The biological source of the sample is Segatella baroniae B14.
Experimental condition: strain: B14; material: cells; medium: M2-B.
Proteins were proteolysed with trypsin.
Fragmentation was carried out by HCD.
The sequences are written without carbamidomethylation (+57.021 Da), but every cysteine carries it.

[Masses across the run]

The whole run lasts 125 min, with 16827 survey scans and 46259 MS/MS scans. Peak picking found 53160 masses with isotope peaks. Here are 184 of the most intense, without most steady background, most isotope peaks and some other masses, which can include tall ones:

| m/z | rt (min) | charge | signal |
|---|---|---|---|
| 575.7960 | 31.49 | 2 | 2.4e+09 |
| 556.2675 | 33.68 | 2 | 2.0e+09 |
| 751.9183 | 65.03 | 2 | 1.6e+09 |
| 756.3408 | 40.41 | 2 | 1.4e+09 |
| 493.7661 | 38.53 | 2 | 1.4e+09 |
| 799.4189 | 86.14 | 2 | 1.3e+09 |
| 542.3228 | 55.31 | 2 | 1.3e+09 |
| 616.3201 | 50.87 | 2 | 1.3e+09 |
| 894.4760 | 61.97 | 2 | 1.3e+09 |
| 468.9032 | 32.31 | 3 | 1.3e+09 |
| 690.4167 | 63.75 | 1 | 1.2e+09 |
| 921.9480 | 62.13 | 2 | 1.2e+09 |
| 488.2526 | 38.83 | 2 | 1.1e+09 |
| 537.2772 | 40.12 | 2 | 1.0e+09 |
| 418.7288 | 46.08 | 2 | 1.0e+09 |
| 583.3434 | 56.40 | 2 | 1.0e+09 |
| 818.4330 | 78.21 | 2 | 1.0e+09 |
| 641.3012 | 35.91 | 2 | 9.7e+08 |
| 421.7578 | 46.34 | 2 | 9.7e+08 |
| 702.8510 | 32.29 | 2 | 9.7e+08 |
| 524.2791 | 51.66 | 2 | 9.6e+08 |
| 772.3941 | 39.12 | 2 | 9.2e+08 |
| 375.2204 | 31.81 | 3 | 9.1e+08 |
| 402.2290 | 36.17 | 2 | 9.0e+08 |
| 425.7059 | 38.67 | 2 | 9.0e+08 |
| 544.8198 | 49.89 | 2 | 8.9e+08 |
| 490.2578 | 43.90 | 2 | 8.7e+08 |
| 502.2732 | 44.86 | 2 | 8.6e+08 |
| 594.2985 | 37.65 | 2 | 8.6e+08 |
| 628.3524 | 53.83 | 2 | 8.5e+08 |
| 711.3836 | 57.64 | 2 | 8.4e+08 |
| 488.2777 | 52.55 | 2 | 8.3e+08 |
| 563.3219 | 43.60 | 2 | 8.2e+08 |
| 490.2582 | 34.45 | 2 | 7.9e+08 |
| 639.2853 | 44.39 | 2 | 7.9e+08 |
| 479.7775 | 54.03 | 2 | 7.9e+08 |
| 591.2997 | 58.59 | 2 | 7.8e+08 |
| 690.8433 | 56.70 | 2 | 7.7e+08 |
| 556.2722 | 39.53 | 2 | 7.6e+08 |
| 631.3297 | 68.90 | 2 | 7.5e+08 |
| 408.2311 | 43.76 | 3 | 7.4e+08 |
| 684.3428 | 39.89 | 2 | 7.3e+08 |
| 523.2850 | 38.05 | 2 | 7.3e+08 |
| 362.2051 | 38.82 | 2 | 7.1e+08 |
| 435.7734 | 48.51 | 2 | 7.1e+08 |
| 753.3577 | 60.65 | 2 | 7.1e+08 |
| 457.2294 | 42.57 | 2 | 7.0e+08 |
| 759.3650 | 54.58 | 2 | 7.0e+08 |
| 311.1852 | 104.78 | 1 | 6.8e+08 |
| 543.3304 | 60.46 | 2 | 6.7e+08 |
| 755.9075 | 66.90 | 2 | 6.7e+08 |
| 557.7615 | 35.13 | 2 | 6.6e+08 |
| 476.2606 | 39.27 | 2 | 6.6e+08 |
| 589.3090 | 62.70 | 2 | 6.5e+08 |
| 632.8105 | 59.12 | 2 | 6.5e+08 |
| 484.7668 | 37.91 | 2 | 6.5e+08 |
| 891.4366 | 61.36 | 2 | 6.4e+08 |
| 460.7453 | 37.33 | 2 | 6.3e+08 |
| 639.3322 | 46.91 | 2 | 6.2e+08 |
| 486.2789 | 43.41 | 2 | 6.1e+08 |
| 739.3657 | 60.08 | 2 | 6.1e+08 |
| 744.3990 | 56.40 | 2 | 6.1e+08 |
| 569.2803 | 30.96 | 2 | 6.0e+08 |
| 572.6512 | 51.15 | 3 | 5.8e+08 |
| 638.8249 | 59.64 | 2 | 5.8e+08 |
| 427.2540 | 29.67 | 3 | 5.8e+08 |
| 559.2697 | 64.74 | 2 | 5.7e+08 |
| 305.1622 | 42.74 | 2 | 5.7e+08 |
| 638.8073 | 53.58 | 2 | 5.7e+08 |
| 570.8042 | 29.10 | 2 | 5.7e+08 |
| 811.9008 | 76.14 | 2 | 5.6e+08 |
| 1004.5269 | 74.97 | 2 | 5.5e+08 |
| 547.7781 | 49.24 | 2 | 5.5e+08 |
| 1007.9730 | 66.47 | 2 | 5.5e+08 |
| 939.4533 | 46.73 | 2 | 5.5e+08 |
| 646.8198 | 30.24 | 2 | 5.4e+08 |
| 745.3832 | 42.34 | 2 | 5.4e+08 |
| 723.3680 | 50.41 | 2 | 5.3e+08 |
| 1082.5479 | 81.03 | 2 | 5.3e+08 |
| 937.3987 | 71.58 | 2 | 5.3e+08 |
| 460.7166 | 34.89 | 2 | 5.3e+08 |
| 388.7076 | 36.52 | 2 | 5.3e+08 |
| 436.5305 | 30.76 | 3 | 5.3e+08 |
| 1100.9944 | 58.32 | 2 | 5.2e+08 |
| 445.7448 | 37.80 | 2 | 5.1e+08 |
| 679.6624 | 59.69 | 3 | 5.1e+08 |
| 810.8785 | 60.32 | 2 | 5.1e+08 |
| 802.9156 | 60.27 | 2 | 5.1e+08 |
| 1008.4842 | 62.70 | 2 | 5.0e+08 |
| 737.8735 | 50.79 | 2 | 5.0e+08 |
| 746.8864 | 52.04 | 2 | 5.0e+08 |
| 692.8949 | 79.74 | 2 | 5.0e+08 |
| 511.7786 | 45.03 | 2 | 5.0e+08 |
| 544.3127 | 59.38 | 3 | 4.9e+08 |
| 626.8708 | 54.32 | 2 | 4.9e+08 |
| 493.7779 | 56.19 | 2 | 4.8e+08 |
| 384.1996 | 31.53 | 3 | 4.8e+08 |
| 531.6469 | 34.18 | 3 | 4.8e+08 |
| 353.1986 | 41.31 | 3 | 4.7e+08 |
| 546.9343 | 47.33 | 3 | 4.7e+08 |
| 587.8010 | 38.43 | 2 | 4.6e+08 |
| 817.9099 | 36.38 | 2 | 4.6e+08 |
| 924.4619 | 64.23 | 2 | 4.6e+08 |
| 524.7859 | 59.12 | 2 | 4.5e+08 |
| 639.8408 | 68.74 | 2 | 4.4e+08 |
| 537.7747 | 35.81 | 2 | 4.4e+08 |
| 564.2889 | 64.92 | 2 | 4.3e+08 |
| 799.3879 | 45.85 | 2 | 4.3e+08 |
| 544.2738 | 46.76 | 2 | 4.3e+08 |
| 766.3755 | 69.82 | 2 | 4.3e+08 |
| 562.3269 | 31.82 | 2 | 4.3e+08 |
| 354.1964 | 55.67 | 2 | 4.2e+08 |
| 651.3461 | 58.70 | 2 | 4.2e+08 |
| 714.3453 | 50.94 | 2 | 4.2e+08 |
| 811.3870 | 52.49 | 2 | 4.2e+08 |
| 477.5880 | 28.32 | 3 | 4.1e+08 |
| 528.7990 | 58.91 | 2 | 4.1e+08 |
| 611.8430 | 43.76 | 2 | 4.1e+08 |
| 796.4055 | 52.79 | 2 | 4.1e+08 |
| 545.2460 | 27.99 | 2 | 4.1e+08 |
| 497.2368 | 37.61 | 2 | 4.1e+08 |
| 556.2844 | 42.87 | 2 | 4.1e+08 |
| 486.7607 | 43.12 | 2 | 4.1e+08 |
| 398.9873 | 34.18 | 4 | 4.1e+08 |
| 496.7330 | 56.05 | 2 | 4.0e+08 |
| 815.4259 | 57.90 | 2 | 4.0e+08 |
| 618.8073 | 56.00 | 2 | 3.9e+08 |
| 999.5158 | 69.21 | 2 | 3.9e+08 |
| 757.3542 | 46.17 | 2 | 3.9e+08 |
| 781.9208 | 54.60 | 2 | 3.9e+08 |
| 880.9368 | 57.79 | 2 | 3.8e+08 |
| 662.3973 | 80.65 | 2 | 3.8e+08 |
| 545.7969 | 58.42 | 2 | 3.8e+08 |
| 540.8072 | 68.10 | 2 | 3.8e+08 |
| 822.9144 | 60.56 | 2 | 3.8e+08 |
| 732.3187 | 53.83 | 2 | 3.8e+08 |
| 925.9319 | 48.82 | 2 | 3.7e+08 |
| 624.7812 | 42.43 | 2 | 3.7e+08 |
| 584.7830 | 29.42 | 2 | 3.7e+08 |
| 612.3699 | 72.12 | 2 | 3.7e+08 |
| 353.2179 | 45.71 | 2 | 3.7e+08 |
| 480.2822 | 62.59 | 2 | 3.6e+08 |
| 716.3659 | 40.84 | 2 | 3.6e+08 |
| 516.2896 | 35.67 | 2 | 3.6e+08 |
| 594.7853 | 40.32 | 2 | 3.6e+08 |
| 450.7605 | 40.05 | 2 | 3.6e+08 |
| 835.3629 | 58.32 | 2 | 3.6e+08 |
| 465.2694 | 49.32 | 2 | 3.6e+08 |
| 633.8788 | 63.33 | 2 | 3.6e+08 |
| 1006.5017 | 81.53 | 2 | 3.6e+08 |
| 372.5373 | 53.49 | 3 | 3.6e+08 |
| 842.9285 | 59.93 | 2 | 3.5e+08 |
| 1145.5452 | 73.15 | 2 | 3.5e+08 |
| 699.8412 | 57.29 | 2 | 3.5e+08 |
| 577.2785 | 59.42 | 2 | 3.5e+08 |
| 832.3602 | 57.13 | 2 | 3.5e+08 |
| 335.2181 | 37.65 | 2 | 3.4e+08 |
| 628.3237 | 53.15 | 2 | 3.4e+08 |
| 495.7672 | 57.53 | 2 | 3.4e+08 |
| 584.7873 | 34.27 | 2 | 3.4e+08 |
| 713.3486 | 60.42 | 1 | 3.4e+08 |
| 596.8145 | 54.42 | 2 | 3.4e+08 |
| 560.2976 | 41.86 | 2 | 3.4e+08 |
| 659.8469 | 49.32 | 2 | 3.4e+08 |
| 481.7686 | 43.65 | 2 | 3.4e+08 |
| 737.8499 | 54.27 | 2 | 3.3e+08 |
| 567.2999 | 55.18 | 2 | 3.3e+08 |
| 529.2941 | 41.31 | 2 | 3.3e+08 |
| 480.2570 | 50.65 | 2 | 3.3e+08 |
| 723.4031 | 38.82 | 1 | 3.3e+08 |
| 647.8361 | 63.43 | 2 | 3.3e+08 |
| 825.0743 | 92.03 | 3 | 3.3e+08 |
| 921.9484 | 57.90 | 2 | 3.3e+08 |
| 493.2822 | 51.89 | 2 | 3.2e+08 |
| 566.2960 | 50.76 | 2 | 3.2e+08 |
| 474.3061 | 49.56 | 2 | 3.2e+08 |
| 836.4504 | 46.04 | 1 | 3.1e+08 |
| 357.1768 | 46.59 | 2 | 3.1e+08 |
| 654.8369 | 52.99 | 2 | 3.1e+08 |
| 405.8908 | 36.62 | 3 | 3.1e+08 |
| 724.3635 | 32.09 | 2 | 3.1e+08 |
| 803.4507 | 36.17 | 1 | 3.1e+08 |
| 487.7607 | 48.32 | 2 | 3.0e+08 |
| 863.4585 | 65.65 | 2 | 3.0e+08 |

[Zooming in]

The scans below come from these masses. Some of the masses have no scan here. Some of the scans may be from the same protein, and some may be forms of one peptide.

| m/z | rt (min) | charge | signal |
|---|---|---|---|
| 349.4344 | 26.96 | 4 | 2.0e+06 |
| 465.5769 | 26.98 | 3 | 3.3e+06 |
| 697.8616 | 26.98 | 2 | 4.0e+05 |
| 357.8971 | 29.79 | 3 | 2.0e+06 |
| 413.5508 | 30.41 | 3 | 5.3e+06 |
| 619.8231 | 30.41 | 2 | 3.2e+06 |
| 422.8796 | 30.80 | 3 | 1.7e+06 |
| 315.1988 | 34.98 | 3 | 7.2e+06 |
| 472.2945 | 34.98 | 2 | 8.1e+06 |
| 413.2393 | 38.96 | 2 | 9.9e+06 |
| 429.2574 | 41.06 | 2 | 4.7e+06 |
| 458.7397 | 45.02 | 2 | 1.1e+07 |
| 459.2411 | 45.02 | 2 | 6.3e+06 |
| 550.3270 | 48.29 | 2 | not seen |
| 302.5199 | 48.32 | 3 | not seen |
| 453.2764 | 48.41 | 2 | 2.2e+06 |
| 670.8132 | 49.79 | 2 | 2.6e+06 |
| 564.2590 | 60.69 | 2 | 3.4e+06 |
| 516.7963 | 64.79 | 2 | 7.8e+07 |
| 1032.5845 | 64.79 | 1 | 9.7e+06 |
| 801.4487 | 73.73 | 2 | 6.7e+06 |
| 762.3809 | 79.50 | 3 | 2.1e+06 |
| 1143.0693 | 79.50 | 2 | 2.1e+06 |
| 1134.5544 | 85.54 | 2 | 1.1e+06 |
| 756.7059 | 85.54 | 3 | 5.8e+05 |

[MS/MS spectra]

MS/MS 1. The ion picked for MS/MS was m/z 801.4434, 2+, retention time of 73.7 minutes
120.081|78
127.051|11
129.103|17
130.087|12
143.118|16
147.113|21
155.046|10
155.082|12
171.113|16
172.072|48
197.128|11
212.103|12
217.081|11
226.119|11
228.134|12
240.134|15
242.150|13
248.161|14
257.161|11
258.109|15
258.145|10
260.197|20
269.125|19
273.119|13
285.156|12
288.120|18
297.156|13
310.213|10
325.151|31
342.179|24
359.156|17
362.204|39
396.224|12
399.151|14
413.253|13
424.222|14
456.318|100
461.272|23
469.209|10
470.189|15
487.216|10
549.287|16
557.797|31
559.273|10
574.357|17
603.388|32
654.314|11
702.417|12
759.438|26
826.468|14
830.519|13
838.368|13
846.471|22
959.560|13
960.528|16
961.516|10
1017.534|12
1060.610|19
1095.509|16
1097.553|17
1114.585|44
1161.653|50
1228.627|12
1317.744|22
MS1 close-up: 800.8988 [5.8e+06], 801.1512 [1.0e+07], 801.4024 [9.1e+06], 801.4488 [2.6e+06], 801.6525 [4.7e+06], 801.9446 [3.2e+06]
Annotated peaks:
  147.113 y1 +K
  260.197 y2 +I
  456.318 y4 +PV
  603.388 y5 +F
  830.519 y7 +NI
  959.560 y8 +E
  1060.610 y9 +T
  1161.653 y10 +T
  1317.744 y12 +GV
  172.072 b2 +GN
  285.156 b3 +I
  342.179 b4 +G
  129.103 y1-H2O
  130.087 y1-NH3
  155.046 b2-NH3
  325.151 b4-NH3
  424.222 b5-NH3
  257.161 a3
  197.128 int. PV
  228.134 int. NI
  310.213 int. PVI
  120.081 imm F
Ranked matches: {"GNIGVTTENIFPVIK": "strong"}
Protein: Chaperone protein HtpG (PBR_1050, D8DST1, Segatella baroniae)
Probable second peptide in the scan: GLSGQGDGPSVASFIQTDAAINPGNSGGALVNTK (4+), giving b2 171.113, y2 248.161, b3 258.145, y3 362.204, y4 461.272, y5 574.357, y7 702.417, y8 759.438, y9 846.471, y11 1017.534, y12 1114.585, y13 1228.627

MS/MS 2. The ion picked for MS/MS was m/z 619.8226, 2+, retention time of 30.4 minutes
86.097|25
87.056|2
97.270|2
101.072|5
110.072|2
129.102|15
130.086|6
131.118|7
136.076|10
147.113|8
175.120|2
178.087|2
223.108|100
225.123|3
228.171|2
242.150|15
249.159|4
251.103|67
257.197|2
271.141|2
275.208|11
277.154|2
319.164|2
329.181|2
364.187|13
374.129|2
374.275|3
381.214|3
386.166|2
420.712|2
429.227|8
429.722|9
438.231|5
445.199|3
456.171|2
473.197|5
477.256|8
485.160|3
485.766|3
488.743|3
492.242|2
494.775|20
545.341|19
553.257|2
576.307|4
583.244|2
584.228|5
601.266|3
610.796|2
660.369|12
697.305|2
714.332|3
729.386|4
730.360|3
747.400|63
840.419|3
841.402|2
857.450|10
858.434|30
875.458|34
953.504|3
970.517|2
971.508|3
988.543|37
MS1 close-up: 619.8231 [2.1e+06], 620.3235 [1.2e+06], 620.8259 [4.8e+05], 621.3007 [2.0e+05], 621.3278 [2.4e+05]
Annotated peaks:
  147.113 y1 +K
  275.208 y2 +K
  374.275 y3 +V
  545.341 y5 +GN
  660.369 y6 +D
  747.400 y7 +S
  875.458 y8 +Q
  438.231 y8++
  988.543 y9 +L
  494.775 y9++
  576.307 y10++ +Y
  251.103 b2 +SY
  364.187 b3 +L
  492.242 b4 +Q
  129.102 y1-H2O
  130.086 y1-NH3
  257.197 y2-H2O
  729.386 y7-H2O
  857.450 y8-H2O
  858.434 y8-NH3
  429.227 y8-H2O++
  429.722 y8-NH3++
  971.508 y9-NH3
  485.766 y9-H2O++
  223.108 a2
  228.171 int. VK
  242.150 int. LQ
  249.159 int. YL-CO
  271.141 int. GNV
  277.154 int. YL
  329.181 int. LQS
  374.129 int. SDGN
  386.166 int. DGNV
  86.097 imm L/I
  87.056 imm N
  101.072 imm Q
  136.076 imm Y
Ranked matches: {"SYLQSDGNVKK": "very strong"}
Protein: Chaperone protein HtpG (PBR_1050, D8DST1, Segatella baroniae)

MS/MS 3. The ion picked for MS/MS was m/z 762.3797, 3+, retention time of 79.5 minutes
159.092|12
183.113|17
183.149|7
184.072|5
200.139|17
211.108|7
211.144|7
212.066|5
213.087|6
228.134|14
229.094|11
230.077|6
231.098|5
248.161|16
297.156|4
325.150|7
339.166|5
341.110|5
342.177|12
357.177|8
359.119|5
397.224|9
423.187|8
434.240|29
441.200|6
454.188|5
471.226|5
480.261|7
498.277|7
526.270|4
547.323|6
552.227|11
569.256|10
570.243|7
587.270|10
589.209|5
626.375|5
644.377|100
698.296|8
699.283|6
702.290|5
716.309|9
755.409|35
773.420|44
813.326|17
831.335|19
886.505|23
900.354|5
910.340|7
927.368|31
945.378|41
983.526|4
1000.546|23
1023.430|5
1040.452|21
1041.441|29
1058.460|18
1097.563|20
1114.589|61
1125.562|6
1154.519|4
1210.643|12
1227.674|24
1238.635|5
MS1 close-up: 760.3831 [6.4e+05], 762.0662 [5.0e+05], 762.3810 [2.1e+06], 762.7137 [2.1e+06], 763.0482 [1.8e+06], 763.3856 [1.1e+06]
Annotated peaks:
  248.161 y2 +TK
  434.240 y3 +W
  547.323 y4 +L
  644.377 y5 +P
  773.420 y6 +E
  886.505 y7 +I
  1000.546 y8 +N
  1114.589 y9 +N
  1227.674 y10 +I
  228.134 b2 +QV
  357.177 b3 +E
  587.270 b5 +TE
  716.309 b6 +E
  831.335 b7 +D
  945.378 b8 +N
  1058.460 b9 +I
  755.409 y6-H2O
  983.526 y8-NH3
  1097.563 y9-NH3
  1210.643 y10-NH3
  211.108 b2-NH3
  339.166 b3-H2O
  441.200 b4-NH3
  569.256 b5-H2O
  570.243 b5-NH3
  698.296 b6-H2O
  699.283 b6-NH3
  813.326 b7-H2O
  927.368 b8-H2O
  1040.452 b9-H2O
  1041.441 b9-NH3
  1154.519 b10-NH3
  200.139 a2
  183.149 int. PL-CO
  211.144 int. PL
  213.087 int. ET-H2O
  229.094 int. NN
  230.077 int. DN
  231.098 int. ET
  341.110 int. EDN-H2O
  342.177 int. INN
  359.119 int. EDN
  397.224 int. PLW
  526.270 int. EPLW
  159.092 imm W
Ranked matches: {"QVETEEDNIINNIEPLWTK": "very strong"}
Protein: Chaperone protein HtpG (PBR_1050, D8DST1, Segatella baroniae)

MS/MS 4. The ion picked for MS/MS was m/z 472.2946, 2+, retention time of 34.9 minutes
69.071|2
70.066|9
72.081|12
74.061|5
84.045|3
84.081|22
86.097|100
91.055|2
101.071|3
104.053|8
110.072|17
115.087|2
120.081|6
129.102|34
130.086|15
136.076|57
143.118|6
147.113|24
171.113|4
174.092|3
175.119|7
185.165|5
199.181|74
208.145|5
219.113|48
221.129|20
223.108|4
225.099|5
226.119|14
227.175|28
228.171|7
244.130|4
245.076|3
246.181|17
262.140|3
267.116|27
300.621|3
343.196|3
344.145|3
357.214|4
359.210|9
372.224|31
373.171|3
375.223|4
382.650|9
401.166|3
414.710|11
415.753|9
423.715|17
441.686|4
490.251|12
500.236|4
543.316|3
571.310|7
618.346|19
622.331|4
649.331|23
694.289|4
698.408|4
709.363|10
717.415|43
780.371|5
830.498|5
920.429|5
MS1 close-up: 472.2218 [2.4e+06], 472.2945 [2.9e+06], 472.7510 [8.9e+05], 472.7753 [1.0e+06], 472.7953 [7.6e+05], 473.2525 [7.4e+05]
Annotated peaks:
  147.113 y1 +K
  246.181 y2 +V
  375.223 y3 +E
  490.251 y4 +D
  618.346 y5 +K
  717.415 y6 +V
  359.210 y6++
  830.498 y7 +I
  415.753 y7++
  227.175 b2 +LI
  698.408 b6
  129.102 y1-H2O
  130.086 y1-NH3
  228.171 y2-H2O
  357.214 y3-H2O
  199.181 a2
  244.130 int. KD
  245.076 int. DE
  343.196 int. VKD
  344.145 int. DEV
  373.171 int. KDE
  72.081 imm V
  84.045 imm E-H2O
  84.081 imm K-NH3
  86.097 imm L/I
Ranked matches: {"LIVKDEVK": "very strong"}
Protein: Chaperone protein HtpG (PBR_1050, D8DST1, Segatella baroniae)

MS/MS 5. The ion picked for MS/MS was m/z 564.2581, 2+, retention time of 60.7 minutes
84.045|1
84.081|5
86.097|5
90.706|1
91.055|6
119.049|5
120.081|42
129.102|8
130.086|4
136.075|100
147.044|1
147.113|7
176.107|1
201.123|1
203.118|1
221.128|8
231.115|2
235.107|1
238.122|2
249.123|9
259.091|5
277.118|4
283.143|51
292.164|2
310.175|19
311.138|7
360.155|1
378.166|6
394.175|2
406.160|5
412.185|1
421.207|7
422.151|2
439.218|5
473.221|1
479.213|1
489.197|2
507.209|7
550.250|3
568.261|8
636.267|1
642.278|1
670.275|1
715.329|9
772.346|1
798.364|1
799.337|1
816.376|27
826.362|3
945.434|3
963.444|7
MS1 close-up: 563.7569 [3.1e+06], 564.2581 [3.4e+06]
Annotated peaks:
  147.113 y1 +K
  310.175 y2 +Y
  439.218 y3 +E
  568.261 y4 +E
  715.329 y5 +F
  816.376 y6 +T
  963.444 y7 +F
  311.138 b2 +YF
  412.185 b3 +T
  129.102 y1-H2O
  130.086 y1-NH3
  292.164 y2-H2O
  421.207 y3-H2O
  550.250 y4-H2O
  798.364 y6-H2O
  945.434 y7-H2O
  473.221 y7-H2O++
  394.175 b3-H2O
  283.143 a2
  221.128 int. FT-CO
  231.115 int. FT-H2O
  249.123 int. FT
  259.091 int. EE
  277.118 int. FE
  360.155 int. TFE-H2O
  378.166 int. TFE
  406.160 int. FEE
  507.209 int. TFEE
  84.045 imm E-H2O
  84.081 imm K-NH3
  120.081 imm F
  136.075 imm Y
Ranked matches: {"YFTFEEYK at M+1": "very strong"}
Protein: Chaperone protein HtpG (PBR_1050, D8DST1, Segatella baroniae)

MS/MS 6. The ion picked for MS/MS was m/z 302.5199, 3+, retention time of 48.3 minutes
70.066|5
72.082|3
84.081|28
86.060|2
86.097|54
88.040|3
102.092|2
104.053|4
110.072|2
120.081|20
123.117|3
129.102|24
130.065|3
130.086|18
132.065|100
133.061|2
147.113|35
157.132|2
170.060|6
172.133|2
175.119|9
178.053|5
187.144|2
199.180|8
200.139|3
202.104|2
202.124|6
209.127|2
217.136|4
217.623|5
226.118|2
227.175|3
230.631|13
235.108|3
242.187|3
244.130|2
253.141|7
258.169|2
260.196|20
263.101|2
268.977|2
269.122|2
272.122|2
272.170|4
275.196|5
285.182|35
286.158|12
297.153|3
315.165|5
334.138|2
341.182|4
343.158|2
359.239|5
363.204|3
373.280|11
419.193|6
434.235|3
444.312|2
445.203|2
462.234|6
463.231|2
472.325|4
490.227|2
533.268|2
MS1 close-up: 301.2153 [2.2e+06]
Annotated peaks:
  147.113 y1 +K
  260.196 y2 +L
  373.280 y3 +L
  187.144 y3++
  444.312 y4 +A
  200.139 b2 +AK
  315.165 b3 +D
  462.234 b4 +F
  533.268 b5 +A
  129.102 y1-H2O
  130.086 y1-NH3
  242.187 y2-H2O
  297.153 b3-H2O
  445.203 b4-NH3
  434.235 a4
  334.138 int. DFA
  84.081 imm K-NH3
  86.097 imm L/I
  88.040 imm D
  120.081 imm F
Ranked matches: {"AKDFALLK": "very strong"}
Protein: Chaperone protein HtpG (PBR_1050, D8DST1, Segatella baroniae)

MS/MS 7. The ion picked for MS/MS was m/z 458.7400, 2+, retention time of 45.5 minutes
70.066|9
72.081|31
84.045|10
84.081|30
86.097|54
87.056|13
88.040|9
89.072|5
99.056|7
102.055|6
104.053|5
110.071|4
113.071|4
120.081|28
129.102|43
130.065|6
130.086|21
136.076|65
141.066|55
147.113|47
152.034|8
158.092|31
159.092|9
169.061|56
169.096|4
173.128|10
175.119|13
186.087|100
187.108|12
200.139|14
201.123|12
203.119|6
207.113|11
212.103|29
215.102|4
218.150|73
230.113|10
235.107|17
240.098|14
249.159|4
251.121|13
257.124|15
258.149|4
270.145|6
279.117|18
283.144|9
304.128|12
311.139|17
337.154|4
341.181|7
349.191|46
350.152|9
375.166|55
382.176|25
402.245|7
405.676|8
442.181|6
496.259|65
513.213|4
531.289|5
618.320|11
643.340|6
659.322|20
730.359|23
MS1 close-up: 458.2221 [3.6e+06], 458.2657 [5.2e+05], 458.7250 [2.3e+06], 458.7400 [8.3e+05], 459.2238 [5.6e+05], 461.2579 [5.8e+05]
Annotated peaks: no ion series assigned
Ranked matches: no confident match
Several fragments fit a peptide of similar m/z: ANAYFMAK (2+), giving y1 147.113, b2 186.087, y2 218.150, b3 257.124, y3 349.191, y4 496.259, y5 659.322, y6 730.359

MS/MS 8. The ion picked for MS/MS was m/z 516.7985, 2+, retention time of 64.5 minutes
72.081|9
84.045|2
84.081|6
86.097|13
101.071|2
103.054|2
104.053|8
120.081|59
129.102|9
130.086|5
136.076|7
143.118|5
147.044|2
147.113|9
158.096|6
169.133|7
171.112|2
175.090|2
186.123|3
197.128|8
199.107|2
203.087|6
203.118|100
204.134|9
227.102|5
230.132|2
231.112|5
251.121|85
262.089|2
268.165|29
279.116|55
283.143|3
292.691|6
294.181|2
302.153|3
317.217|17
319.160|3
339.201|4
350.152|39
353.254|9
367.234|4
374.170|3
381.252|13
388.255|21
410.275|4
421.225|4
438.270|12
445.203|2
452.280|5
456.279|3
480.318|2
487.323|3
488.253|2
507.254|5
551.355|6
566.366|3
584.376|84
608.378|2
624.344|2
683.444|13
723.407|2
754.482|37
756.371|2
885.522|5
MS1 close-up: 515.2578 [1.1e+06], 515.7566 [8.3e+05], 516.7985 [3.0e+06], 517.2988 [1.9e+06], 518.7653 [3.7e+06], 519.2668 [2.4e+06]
Annotated peaks:
  147.113 y1 +K
  204.134 y2 +G
  317.217 y3 +L
  388.255 y4 +A
  487.323 y5 +V
  584.376 y6 +P
  292.691 y6++
  683.444 y7 +V
  754.482 y8 +A
  885.522 y9 +M
  279.116 b2 +FM
  350.152 b3 +A
  129.102 y1-H2O
  130.086 y1-NH3
  186.123 y2-H2O
  251.121 a2
  143.118 int. AV-CO
  169.133 int. VP-CO
  171.112 int. AV
  197.128 int. VP
  268.165 int. AVP
  302.153 int. MAV
  367.234 int. AVPV
  381.252 int. PVAL
  438.270 int. PVALG
  72.081 imm V
  84.081 imm K-NH3
  86.097 imm L/I
  104.053 imm M
  120.081 imm F
Ranked matches: {"FMAVPVALGK": "very strong"}
Protein: Chaperone protein HtpG (PBR_1050, D8DST1, Segatella baroniae)

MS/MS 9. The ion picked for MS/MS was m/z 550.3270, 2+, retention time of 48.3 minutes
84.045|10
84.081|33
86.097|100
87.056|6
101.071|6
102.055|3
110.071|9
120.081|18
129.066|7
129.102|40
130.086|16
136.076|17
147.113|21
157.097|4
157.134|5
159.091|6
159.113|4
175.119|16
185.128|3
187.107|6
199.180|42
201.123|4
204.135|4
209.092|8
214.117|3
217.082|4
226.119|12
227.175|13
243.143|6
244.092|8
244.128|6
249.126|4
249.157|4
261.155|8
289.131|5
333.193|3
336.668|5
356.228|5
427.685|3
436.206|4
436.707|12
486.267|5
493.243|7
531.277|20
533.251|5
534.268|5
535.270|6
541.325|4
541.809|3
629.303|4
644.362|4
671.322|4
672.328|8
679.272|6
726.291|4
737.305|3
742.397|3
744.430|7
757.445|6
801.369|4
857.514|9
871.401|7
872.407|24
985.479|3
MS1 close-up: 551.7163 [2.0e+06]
Annotated peaks:
  147.113 y1 +K
  261.155 y2 +N
  744.430 y6
  857.514 y7 +I
  243.143 b2 +NK
  356.228 b3 +I
  129.102 y1-H2O
  130.086 y1-NH3
  244.128 y2-NH3
  226.119 b2-NH3
  87.056 a1
  541.325 precursor-H2O++
  541.809 precursor-NH3++
  84.045 imm E-H2O
  84.081 imm K-NH3
  86.097 imm L/I
  101.071 imm Q
  102.055 imm E
Ranked matches: {"NKIEQLLNK": "strong"}
Protein: Chaperone protein HtpG (PBR_1050, D8DST1, Segatella baroniae)

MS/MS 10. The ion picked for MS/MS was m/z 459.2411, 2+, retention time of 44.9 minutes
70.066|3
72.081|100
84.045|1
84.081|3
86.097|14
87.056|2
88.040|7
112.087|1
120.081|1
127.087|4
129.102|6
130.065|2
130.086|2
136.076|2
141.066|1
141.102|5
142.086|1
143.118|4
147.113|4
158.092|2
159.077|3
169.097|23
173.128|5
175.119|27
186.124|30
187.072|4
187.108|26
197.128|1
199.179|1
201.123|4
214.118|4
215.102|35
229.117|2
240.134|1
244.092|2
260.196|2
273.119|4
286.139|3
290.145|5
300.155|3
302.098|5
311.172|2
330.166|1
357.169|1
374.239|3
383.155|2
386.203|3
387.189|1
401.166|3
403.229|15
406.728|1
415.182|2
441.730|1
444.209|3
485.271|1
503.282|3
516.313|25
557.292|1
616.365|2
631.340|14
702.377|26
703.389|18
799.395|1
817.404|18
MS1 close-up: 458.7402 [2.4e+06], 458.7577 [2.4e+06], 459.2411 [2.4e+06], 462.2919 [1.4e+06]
Annotated peaks:
  175.119 y1 +R
  290.145 y2 +D
  403.229 y3 +I
  516.313 y4 +I
  631.340 y5 +D
  702.377 y6 +A
  817.404 y7 +D
  215.102 b2 +VD
  286.139 b3 +A
  401.166 b4 +D
  158.092 y1-NH3
  273.119 y2-NH3
  386.203 y3-NH3
  799.395 y7-H2O
  383.155 b4-H2O
  187.108 a2
  159.077 int. DA-CO
  187.072 int. DA
  201.123 int. DI-CO
  229.117 int. DI
  300.155 int. ADI
  302.098 int. DAD
  415.182 int. DADI
  72.081 imm V
  86.097 imm L/I
  88.040 imm D
  112.087 imm R-NH3
Ranked matches: {"VDADIIDR at M+1": "very strong"}
Protein: Chaperone protein HtpG (PBR_1050, D8DST1, Segatella baroniae)

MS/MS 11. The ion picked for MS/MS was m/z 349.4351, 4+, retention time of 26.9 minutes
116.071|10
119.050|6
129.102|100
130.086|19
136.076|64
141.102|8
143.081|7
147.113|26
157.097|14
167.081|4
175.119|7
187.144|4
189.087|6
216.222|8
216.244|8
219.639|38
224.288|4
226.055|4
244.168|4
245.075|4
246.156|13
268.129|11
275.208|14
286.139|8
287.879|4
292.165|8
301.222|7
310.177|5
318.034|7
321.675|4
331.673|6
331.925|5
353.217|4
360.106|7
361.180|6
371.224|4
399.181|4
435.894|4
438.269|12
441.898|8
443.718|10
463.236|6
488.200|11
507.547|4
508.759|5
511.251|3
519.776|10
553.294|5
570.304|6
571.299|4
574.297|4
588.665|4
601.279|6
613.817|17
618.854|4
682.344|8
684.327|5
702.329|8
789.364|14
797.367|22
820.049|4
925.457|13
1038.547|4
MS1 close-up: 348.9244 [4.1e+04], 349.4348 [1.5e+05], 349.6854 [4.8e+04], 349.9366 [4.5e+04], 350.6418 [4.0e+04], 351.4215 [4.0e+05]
Annotated peaks:
  147.113 y1 +K
  275.208 y2 +K
  438.269 y3 +Y
  219.639 y3++
  553.294 y4 +D
  682.344 y5 +E
  797.367 y6 +D
  925.457 y7 +K
  463.236 y7++
  1038.547 y8 +L
  519.776 y8++
  570.304 y9++ +T
  613.817 y10++ +S
  441.898 y11+++ +P
  331.673 y11++++
  129.102 y1-H2O
  130.086 y1-NH3
  141.102 a2
  189.087 int. ST
  245.075 int. DE
  268.129 int. PST-H2O
  286.139 int. PST
  292.165 int. YK
  360.106 int. DED
  488.200 int. KDED
  136.076 imm Y
  331.925 y11++++ M+1
Ranked matches: {"APSTLKDEDYKK": "very strong"}
Protein: Chaperone protein HtpG (PBR_1050, D8DST1, Segatella baroniae)

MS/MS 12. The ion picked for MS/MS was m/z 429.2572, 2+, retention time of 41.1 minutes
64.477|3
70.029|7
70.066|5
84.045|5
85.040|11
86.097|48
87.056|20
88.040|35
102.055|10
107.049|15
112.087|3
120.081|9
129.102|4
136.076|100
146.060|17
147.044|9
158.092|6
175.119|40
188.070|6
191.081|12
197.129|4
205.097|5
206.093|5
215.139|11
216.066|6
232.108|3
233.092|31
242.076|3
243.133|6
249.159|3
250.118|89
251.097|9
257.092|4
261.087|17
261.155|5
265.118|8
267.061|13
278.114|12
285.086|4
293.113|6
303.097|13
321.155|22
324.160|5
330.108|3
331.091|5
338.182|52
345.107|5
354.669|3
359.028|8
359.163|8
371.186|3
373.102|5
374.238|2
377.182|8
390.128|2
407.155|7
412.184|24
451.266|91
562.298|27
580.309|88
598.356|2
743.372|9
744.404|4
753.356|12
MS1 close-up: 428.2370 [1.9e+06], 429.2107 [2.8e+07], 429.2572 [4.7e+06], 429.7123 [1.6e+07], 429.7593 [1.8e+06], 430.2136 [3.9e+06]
Annotated peaks:
  261.155 y2 +NK
  374.238 y3 +L
  243.133 b2 +IE
  371.186 b3 +Q
  129.102 y1-H2O
  598.356 y5-NH3
  215.139 a2
  84.045 imm E-H2O
  86.097 imm L/I
  87.056 imm N
  102.055 imm E
Ranked matches: {"IEQLLNK": "strong"}
Protein: Chaperone protein HtpG (PBR_1050, D8DST1, Segatella baroniae)

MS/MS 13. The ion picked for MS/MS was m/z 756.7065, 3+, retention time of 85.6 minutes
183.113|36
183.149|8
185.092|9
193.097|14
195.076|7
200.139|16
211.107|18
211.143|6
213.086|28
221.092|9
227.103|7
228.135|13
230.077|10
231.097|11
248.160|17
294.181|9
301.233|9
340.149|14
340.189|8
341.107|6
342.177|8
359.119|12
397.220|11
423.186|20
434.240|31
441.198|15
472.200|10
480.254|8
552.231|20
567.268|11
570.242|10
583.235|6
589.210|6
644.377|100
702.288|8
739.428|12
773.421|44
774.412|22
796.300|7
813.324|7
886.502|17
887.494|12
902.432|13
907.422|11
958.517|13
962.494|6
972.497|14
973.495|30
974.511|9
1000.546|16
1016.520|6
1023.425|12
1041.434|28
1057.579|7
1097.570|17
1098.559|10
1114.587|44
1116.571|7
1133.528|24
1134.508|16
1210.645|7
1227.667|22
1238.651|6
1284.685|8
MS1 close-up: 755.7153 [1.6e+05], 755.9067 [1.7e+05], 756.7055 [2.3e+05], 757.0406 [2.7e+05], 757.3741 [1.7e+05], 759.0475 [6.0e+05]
Compared with scan 3, this peptide measures about 17.02 Da lighter. Recurring here: that scan's y2, y3, y5, y6, y7, y8, y9 and y10. Moved by the same mass: scan 3's b3 to 340.149, b5 to 570.242, b9 to 1041.434.
Annotated peaks:
  248.160 y2 +TK
  434.240 y3 +W
  644.377 y5 +PL
  773.421 y6 +E
  886.502 y7 +I
  1000.546 y8 +N
  1114.587 y9 +N
  1227.667 y10 +I
  211.107 b2 +[-17.0265]-QV
  340.149 b3 +E
  441.198 b4 +T
  570.242 b5 +E
  1041.434 b9
  1097.570 y9-NH3
  1210.645 y10-NH3
  193.097 b2-H2O
  423.186 b4-H2O
  552.231 b5-H2O
  796.300 b7-H2O
  1023.425 b9-H2O
  183.113 a2
  183.149 int. PL-CO
  200.139 int. NI-CO
  211.143 int. PL
  213.086 int. ET-H2O
  227.103 int. EP
  228.135 int. NI
  230.077 int. DN
  231.097 int. ET
  340.189 int. IEP
  341.107 int. EDN-H2O
  342.177 int. INN
  359.119 int. EDN
  397.220 int. PLW
  472.200 int. EDNI
Ranked matches: {"[-17.0265]-QVETEEDNIINNIEPLWTK": "very strong"}
Protein: Chaperone protein HtpG (PBR_1050, D8DST1, Segatella baroniae)

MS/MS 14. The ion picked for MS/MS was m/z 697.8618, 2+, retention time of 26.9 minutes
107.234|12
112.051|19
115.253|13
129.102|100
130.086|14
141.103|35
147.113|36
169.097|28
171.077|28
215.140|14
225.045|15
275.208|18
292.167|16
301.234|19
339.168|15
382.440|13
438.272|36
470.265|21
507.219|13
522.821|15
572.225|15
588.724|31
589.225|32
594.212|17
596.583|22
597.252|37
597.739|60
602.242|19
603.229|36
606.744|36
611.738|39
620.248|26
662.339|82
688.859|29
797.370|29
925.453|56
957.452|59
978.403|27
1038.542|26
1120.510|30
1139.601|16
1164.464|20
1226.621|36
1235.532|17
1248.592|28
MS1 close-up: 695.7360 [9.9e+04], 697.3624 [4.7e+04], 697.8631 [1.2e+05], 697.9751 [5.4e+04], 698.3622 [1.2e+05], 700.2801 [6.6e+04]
Same neutral mass as scan 11, at another charge and at about the same time. Recurring here: scan 11's y1, y2, y3, y6, y7 and y8.
Annotated peaks:
  147.113 y1 +K
  275.208 y2 +K
  438.272 y3 +Y
  797.370 y6 +DED
  925.453 y7 +K
  1038.542 y8 +L
  1139.601 y9 +T
  1226.621 y10 +S
  662.339 y11++ +P
  169.097 b2 +AP
  470.265 b5 +STL
  957.452 b9
  1120.510 b10 +Y
  1248.592 b11 +K
  129.102 y1-H2O
  130.086 y1-NH3
  339.168 b4-H2O
  141.103 a2
  688.859 precursor-H2O++
  215.140 int. TL
  292.167 int. YK
Ranked matches: {"APSTLKDEDYKK": "very strong"}
Protein: Chaperone protein HtpG (PBR_1050, D8DST1, Segatella baroniae)

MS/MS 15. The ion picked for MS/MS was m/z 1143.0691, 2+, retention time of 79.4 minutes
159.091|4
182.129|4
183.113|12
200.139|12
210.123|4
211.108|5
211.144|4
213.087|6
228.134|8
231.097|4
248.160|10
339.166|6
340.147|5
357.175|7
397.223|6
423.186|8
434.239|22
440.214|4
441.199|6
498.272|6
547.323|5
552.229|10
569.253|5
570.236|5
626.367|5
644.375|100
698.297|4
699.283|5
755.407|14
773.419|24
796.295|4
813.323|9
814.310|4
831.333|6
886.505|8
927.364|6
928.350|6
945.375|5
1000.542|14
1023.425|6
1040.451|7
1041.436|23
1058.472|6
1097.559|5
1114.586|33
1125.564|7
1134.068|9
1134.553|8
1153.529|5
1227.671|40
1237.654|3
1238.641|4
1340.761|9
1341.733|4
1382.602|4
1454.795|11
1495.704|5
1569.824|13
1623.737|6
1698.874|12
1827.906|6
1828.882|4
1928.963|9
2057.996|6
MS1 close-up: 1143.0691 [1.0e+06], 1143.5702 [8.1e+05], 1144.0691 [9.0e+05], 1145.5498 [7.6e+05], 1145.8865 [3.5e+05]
The same neutral mass as scan 3, in a different charge state and at about the same time. The peaks in common include scan 3's y3, y4, y5, y6, y7, y8, y9 and y10.
Annotated peaks:
  248.160 y2 +TK
  434.239 y3 +W
  547.323 y4 +L
  644.375 y5 +P
  773.419 y6 +E
  886.505 y7 +I
  1000.542 y8 +N
  1114.586 y9 +N
  1227.671 y10 +I
  1340.761 y11 +I
  1454.795 y12 +N
  1569.824 y13 +D
  1698.874 y14 +E
  1827.906 y15 +E
  1928.963 y16 +T
  2057.996 y17 +E
  228.134 b2 +QV
  357.175 b3 +E
  831.333 b7
  945.375 b8 +N
  1058.472 b9 +I
  626.367 y5-H2O
  755.407 y6-H2O
  1097.559 y9-NH3
  210.123 b2-H2O
  211.108 b2-NH3
  339.166 b3-H2O
  340.147 b3-NH3
  440.214 b4-H2O
  441.199 b4-NH3
  569.253 b5-H2O
  570.236 b5-NH3
  698.297 b6-H2O
  699.283 b6-NH3
  813.323 b7-H2O
  814.310 b7-NH3
  927.364 b8-H2O
  928.350 b8-NH3
  1040.451 b9-H2O
  1041.436 b9-NH3
  1153.529 b10-H2O
  1382.602 b12-NH3
  1623.737 b14-H2O
  200.139 a2
  1134.068 precursor-H2O++
  1134.553 precursor-NH3++
  211.144 int. PL
  213.087 int. ET-H2O
  231.097 int. ET
  397.223 int. PLW
  498.272 int. PLWT
  159.091 imm W
Ranked matches: {"QVETEEDNIINNIEPLWTK": "very strong"}
Protein: Chaperone protein HtpG (PBR_1050, D8DST1, Segatella baroniae)

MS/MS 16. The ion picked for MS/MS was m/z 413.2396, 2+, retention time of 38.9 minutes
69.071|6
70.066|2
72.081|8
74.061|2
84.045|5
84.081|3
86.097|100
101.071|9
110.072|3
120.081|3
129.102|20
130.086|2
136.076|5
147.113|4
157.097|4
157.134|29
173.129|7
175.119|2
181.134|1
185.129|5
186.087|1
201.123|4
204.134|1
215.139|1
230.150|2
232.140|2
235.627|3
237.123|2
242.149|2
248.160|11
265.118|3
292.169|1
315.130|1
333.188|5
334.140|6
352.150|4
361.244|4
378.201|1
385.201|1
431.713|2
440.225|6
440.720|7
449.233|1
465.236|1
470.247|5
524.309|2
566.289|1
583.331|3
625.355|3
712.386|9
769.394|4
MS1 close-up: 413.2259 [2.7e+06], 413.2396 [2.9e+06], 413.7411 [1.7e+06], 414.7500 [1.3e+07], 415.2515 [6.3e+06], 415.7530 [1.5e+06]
Annotated peaks:
  147.113 y1 +K
  248.160 y2 +T
  361.244 y3 +I
  524.309 y4 +Y
  625.355 y5 +T
  712.386 y6 +S
  201.123 b2 +IS
  465.236 b4 +TY
  129.102 y1-H2O
  130.086 y1-NH3
  230.150 y2-H2O
  173.129 a2
  215.139 int. IT
  237.123 int. TY-CO
  265.118 int. TY
  334.140 int. STY-H2O
  352.150 int. STY
  378.201 int. TYI
  74.061 imm T
  84.081 imm K-NH3
  86.097 imm L/I
  136.076 imm Y
Ranked matches: {"ISTYITK": "very strong"}
Protein: Chaperone protein HtpG (PBR_1050, D8DST1, Segatella baroniae)
Probable second peptide in the scan: AIGVQGEIHTGR (3+), giving y1 175.119, b2 185.129, y2 232.140, b3 242.149, y3 333.188, y4 470.247, y5 583.331, y7 769.394

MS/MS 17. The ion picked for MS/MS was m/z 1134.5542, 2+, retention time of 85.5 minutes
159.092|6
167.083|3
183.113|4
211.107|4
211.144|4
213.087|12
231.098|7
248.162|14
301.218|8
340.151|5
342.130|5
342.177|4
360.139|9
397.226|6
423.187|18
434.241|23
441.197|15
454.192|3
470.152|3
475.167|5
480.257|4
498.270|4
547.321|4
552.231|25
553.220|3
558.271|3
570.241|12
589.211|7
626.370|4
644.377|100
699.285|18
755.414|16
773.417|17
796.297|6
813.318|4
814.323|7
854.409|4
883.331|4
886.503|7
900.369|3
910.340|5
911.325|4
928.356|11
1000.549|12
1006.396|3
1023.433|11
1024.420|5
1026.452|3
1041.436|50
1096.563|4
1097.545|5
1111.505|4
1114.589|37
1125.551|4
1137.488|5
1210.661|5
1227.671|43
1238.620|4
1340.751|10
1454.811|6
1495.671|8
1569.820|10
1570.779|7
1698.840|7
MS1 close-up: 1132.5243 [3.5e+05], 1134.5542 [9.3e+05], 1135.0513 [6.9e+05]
The same neutral mass as scan 13, at another charge and at about the same time. The peaks in common include that scan's y2, y3, y5, y6, y7, y8, y9 and y10.
Annotated peaks:
  248.162 y2 +TK
  434.241 y3 +W
  547.321 y4 +L
  644.377 y5 +P
  773.417 y6 +E
  886.503 y7 +I
  1000.549 y8 +N
  1114.589 y9 +N
  1227.671 y10 +I
  1340.751 y11 +I
  1454.811 y12 +N
  1569.820 y13 +D
  1698.840 y14 +E
  211.107 b2 +[-17.0265]-QV
  340.151 b3 +E
  441.197 b4 +T
  570.241 b5 +E
  699.285 b6 +E
  814.323 b7 +D
  928.356 b8 +N
  1041.436 b9 +I
  1495.671 b13
  626.370 y5-H2O
  755.414 y6-H2O
  1096.563 y9-H2O
  1097.545 y9-NH3
  1210.661 y10-NH3
  423.187 b4-H2O
  552.231 b5-H2O
  553.220 b5-NH3
  796.297 b7-H2O
  910.340 b8-H2O
  911.325 b8-NH3
  1023.433 b9-H2O
  1024.420 b9-NH3
  1137.488 b10-NH3
  183.113 a2
  1125.551 precursor-H2O++
  211.144 int. PL
  213.087 int. ET-H2O
  231.098 int. ET
  342.130 int. ETE-H2O
  342.177 int. INN
  360.139 int. ETE
  397.226 int. PLW
  475.167 int. TEED
  498.270 int. PLWT
  159.092 imm W
Ranked matches: {"[-17.0265]-QVETEEDNIINNIEPLWTK": "very strong"}
Protein: Chaperone protein HtpG (PBR_1050, D8DST1, Segatella baroniae)

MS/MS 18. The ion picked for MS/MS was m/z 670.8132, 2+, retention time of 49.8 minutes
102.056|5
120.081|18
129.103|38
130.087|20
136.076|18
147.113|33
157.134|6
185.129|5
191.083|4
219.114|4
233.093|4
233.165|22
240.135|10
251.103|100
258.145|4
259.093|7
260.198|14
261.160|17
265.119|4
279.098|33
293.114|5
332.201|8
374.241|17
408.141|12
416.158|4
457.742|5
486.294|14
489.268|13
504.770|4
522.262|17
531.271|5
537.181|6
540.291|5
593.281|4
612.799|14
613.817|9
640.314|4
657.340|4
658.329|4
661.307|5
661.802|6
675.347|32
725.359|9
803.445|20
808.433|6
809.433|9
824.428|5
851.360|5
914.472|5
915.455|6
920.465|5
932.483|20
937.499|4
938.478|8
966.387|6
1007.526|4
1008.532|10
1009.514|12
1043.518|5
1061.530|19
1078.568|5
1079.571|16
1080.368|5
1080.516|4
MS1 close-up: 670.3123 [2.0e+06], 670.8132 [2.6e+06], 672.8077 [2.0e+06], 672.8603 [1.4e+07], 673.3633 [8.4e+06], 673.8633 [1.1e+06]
Annotated peaks:
  147.113 y1 +K
  260.198 y2 +L
  374.241 y3 +N
  489.268 y4 +D
  675.347 y5 +W
  803.445 y6 +K
  932.483 y7 +E
  1061.530 y8 +E
  531.271 y8++
  612.799 y9++ +Y
  279.098 b2 +DY
  408.141 b3 +E
  537.181 b4 +E
  851.360 b6 +KW
  966.387 b7 +D
  129.103 y1-H2O
  130.087 y1-NH3
  657.340 y5-H2O
  914.472 y7-H2O
  915.455 y7-NH3
  457.742 y7-H2O++
  1043.518 y8-H2O
  522.262 y8-H2O++
  251.103 a2
  661.307 precursor-H2O++
  661.802 precursor-NH3++
  240.135 int. EK-H2O
  258.145 int. EK
  259.093 int. EE
  265.119 int. YE-CO
  293.114 int. YE
  416.158 int. WDN
  102.056 imm E
  136.076 imm Y
Ranked matches: {"DYEEKWDNLK at M+1": "very strong"}
Protein: Chaperone protein HtpG (PBR_1050, D8DST1, Segatella baroniae)

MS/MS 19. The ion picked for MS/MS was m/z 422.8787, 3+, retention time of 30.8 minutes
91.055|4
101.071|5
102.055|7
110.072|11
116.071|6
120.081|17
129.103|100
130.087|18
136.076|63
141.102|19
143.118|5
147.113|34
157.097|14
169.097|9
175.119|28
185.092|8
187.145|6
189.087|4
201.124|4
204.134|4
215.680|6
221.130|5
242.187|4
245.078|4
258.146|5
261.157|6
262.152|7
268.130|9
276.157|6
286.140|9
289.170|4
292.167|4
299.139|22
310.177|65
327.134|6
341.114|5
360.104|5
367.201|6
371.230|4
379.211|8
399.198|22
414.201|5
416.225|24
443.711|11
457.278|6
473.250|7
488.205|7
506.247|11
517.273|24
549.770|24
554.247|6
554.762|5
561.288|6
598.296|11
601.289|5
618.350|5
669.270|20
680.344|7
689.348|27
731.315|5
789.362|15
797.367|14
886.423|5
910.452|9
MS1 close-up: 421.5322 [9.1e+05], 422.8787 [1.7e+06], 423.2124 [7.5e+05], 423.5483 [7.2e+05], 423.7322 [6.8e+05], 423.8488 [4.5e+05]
Relative to scan 14, the neutral mass is about 128.09 Da lighter. Shared peaks include scan 14's b2 and y1. Moved by the same mass, divided by the ion's charge: scan 14's y3 to 310.177 (y2 here), y6 to 669.270 (y5 here), y7 to 797.367 (y6 here), y8 to 910.452 (y7 here), y11++ to 598.296 (y10++ here).
Annotated peaks:
  147.113 y1 +K
  310.177 y2 +Y
  554.247 y4 +ED
  669.270 y5 +D
  797.367 y6 +K
  910.452 y7 +L
  549.770 y9++ +ST
  598.296 y10++ +P
  399.198 y10+++
  169.097 b2 +AP
  129.103 y1-H2O
  130.087 y1-NH3
  292.167 y2-H2O
  141.102 a2
  268.130 int. PST-H2O
  286.140 int. PST
  360.104 int. DED
  102.055 imm E
  136.076 imm Y
Ranked matches: {"APSTLKDEDYK": "very strong"}
Protein: Chaperone protein HtpG (PBR_1050, D8DST1, Segatella baroniae)

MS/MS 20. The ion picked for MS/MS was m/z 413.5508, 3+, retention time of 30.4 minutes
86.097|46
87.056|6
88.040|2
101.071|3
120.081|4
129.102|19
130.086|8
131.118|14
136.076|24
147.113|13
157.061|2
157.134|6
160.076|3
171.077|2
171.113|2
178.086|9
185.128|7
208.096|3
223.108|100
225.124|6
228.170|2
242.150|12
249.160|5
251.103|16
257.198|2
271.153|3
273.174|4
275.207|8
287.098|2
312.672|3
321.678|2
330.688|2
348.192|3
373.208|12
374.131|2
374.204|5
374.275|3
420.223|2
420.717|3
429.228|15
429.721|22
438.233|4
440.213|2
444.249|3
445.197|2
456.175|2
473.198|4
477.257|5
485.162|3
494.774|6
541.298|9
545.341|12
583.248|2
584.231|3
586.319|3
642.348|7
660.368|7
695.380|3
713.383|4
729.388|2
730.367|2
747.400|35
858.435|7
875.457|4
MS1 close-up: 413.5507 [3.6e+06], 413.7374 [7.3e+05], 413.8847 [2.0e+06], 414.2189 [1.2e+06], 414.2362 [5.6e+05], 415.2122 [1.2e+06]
Same neutral mass as scan 2, at another charge and at about the same time. The peaks in common include scan 2's y2, y3, y5, y6, y7, y8, y8++ and y9++.
Annotated peaks:
  147.113 y1 +K
  275.207 y2 +K
  374.275 y3 +V
  545.341 y5 +GN
  273.174 y5++
  660.368 y6 +D
  330.688 y6++
  747.400 y7 +S
  374.204 y7++
  875.457 y8 +Q
  438.233 y8++
  494.774 y9++ +L
  251.103 b2 +SY
  129.102 y1-H2O
  130.086 y1-NH3
  257.198 y2-H2O
  321.678 y6-H2O++
  729.388 y7-H2O
  730.367 y7-NH3
  858.435 y8-NH3
  429.228 y8-H2O++
  429.721 y8-NH3++
  223.108 a2
  228.170 int. VK
  242.150 int. LQ
  287.098 int. DGN
  374.131 int. SDGN
  86.097 imm L/I
  87.056 imm N
  88.040 imm D
  101.071 imm Q
  136.076 imm Y
Ranked matches: {"SYLQSDGNVKK": "very strong"}
Protein: Chaperone protein HtpG (PBR_1050, D8DST1, Segatella baroniae)
Probable second peptide in the scan: IATPAPEK (2+), giving b2 185.128, y3 373.208, y4 444.249, y5 541.298, y6 642.348, y7 713.383

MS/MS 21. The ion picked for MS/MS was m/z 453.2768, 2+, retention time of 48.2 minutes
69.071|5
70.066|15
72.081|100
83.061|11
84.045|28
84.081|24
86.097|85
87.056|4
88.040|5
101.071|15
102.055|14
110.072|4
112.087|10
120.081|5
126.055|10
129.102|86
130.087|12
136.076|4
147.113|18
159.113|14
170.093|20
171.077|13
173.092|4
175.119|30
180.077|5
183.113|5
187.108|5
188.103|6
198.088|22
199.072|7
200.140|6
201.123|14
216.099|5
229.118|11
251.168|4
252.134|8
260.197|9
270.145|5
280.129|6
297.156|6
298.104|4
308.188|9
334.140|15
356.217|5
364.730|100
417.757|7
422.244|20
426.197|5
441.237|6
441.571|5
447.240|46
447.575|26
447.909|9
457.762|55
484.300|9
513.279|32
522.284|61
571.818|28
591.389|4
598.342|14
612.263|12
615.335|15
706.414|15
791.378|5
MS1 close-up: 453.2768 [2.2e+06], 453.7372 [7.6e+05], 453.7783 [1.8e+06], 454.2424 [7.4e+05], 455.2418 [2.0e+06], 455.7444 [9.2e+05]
The same neutral mass as scan 6, in a different charge state and at about the same time. Recurring here: that scan's b2, y1 and y2.
Annotated peaks:
  147.113 y1 +K
  260.197 y2 +L
  591.389 y5 +FAL
  706.414 y6 +D
  417.757 y7++ +K
  200.140 b2 +AK
  129.102 y1-H2O
  130.087 y1-NH3
  183.113 b2-NH3
  297.156 b3-H2O
  84.081 imm K-NH3
  86.097 imm L/I
  88.040 imm D
  120.081 imm F
Ranked matches: {"AKDFALLK": "strong"}
Protein: Chaperone protein HtpG (PBR_1050, D8DST1, Segatella baroniae)

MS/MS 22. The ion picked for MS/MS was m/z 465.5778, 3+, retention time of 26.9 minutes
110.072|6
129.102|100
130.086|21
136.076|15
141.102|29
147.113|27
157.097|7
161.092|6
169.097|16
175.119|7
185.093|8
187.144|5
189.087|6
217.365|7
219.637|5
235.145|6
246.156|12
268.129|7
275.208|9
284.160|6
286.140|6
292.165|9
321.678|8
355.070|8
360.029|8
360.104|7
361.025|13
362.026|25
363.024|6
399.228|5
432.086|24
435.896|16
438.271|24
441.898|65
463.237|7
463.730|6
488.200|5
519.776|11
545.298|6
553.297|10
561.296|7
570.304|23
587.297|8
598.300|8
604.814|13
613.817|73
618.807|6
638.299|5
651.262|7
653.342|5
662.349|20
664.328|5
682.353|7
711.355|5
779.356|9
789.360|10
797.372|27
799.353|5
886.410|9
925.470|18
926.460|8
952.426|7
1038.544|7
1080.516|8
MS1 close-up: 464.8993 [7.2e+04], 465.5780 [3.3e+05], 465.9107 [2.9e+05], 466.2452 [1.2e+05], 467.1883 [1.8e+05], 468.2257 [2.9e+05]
The same neutral mass as scan 11, in a different charge state and at about the same time. The peaks in common include scan 11's y6, y7, y7++, y8, y8++, y9++, y10++ and y11+++.
Annotated peaks:
  147.113 y1 +K
  275.208 y2 +K
  438.271 y3 +Y
  219.637 y3++
  553.297 y4 +D
  682.353 y5 +E
  797.372 y6 +D
  925.470 y7 +K
  463.237 y7++
  1038.544 y8 +L
  519.776 y8++
  570.304 y9++ +T
  613.817 y10++ +S
  662.349 y11++ +P
  441.898 y11+++
  169.097 b2 +AP
  129.102 y1-H2O
  130.086 y1-NH3
  664.328 y5-H2O
  779.356 y6-H2O
  561.296 y9-H2O++
  604.814 y10-H2O++
  653.342 y11-H2O++
  141.102 a2
  157.097 int. PS-CO
  161.092 int. ST-CO
  185.093 int. PS
  189.087 int. ST
  268.129 int. PST-H2O
  286.140 int. PST
  292.165 int. YK
  360.104 int. DED
  488.200 int. KDED
  136.076 imm Y
Ranked matches: {"APSTLKDEDYKK": "very strong"}
Protein: Chaperone protein HtpG (PBR_1050, D8DST1, Segatella baroniae)

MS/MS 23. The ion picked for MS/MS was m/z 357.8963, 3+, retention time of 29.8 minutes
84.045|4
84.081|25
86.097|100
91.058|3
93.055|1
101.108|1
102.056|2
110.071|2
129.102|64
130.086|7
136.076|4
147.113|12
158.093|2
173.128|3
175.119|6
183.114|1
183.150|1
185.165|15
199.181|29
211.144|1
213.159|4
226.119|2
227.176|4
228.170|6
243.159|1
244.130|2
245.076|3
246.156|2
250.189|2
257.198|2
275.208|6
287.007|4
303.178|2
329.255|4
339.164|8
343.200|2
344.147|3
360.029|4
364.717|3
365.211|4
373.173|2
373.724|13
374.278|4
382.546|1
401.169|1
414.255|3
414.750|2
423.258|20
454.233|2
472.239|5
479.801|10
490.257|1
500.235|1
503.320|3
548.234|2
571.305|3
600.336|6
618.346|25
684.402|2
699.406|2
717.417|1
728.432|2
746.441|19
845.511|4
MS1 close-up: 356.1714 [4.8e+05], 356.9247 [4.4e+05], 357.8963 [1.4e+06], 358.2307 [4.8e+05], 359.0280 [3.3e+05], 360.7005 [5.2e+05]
Relative to scan 4, this peptide measures about 128.09 Da heavier. Shared peaks include that scan's b2 and y1. Moved by the same mass: that scan's y2 to 374.278 (y3 here), y3 to 503.320 (y4 here), y4 to 618.346 (y5 here), y5 to 746.441 (y6 here), y6 to 845.511 (y7 here).
Annotated peaks:
  147.113 y1 +K
  275.208 y2 +K
  374.278 y3 +V
  503.320 y4 +E
  618.346 y5 +D
  746.441 y6 +K
  373.724 y6++
  845.511 y7 +V
  423.258 y7++
  479.801 y8++ +I
  227.176 b2 +LI
  129.102 y1-H2O
  130.086 y1-NH3
  257.198 y2-H2O
  243.159 y4-H2O++
  600.336 y5-H2O
  728.432 y6-H2O
  364.717 y6-H2O++
  365.211 y6-NH3++
  414.255 y7-H2O++
  199.181 a2
  185.165 int. IV-CO
  213.159 int. IV
  228.170 int. VK
  244.130 int. KD
  245.076 int. DE
  343.200 int. VKD
  344.147 int. DEV
  373.173 int. KDE
  472.239 int. VKDE
  84.045 imm E-H2O
  84.081 imm K-NH3
  86.097 imm L/I
  101.108 imm K
  102.056 imm E
Ranked matches: {"LIVKDEVKK": "very strong"}
Protein: Chaperone protein HtpG (PBR_1050, D8DST1, Segatella baroniae)

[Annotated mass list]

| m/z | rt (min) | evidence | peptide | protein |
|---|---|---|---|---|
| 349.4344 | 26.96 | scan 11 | APSTLKDEDYKK | Chaperone protein HtpG (D8DST1) |
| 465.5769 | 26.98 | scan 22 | APSTLKDEDYKK | Chaperone protein HtpG (D8DST1) |
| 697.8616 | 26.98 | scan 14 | APSTLKDEDYKK | Chaperone protein HtpG (D8DST1) |
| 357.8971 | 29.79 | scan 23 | LIVKDEVKK | Chaperone protein HtpG (D8DST1) |
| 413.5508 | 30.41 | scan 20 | SYLQSDGNVKK | Chaperone protein HtpG (D8DST1) |
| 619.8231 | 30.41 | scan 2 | SYLQSDGNVKK | Chaperone protein HtpG (D8DST1) |
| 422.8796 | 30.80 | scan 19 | APSTLKDEDYK | Chaperone protein HtpG (D8DST1) |
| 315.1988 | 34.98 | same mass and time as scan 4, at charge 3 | LIVKDEVK | Chaperone protein HtpG (D8DST1) |
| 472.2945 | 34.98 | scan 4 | LIVKDEVK | Chaperone protein HtpG (D8DST1) |
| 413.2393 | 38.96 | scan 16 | ISTYITK | Chaperone protein HtpG (D8DST1) |
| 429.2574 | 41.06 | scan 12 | IEQLLNK | Chaperone protein HtpG (D8DST1) |
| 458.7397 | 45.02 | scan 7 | unassigned | - |
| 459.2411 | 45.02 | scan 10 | VDADIIDR at M+1 | Chaperone protein HtpG (D8DST1) |
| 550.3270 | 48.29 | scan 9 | NKIEQLLNK | Chaperone protein HtpG (D8DST1) |
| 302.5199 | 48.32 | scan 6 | AKDFALLK | Chaperone protein HtpG (D8DST1) |
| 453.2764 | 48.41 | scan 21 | AKDFALLK | Chaperone protein HtpG (D8DST1) |
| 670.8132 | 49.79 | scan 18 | DYEEKWDNLK at M+1 | Chaperone protein HtpG (D8DST1) |
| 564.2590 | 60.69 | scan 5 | YFTFEEYK at M+1 | Chaperone protein HtpG (D8DST1) |
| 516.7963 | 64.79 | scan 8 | FMAVPVALGK | Chaperone protein HtpG (D8DST1) |
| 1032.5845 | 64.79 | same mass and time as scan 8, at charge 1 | FMAVPVALGK | Chaperone protein HtpG (D8DST1) |
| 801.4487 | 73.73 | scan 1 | GNIGVTTENIFPVIK | Chaperone protein HtpG (D8DST1) |
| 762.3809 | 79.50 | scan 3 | QVETEEDNIINNIEPLWTK | Chaperone protein HtpG (D8DST1) |
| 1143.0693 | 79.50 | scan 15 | QVETEEDNIINNIEPLWTK | Chaperone protein HtpG (D8DST1) |
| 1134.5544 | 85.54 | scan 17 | [-17.0265]-QVETEEDNIINNIEPLWTK | Chaperone protein HtpG (D8DST1) |
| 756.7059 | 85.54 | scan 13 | [-17.0265]-QVETEEDNIINNIEPLWTK | Chaperone protein HtpG (D8DST1) |

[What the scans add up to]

- Scans 1, 2, 3, 4, 5, 6, 8, 9, 10, 11, 12, 13, 14, 15, 16, 17, 18, 19, 20, 21, 22 and 23: 15 peptides of Chaperone protein HtpG (PBR_1050, D8DST1, Segatella baroniae). These scans cover residues 5-19, 184-192, 196-205, 214-244, 330-347, 363-372, 389-396, 402-409 and 475-491 of its 685 residues.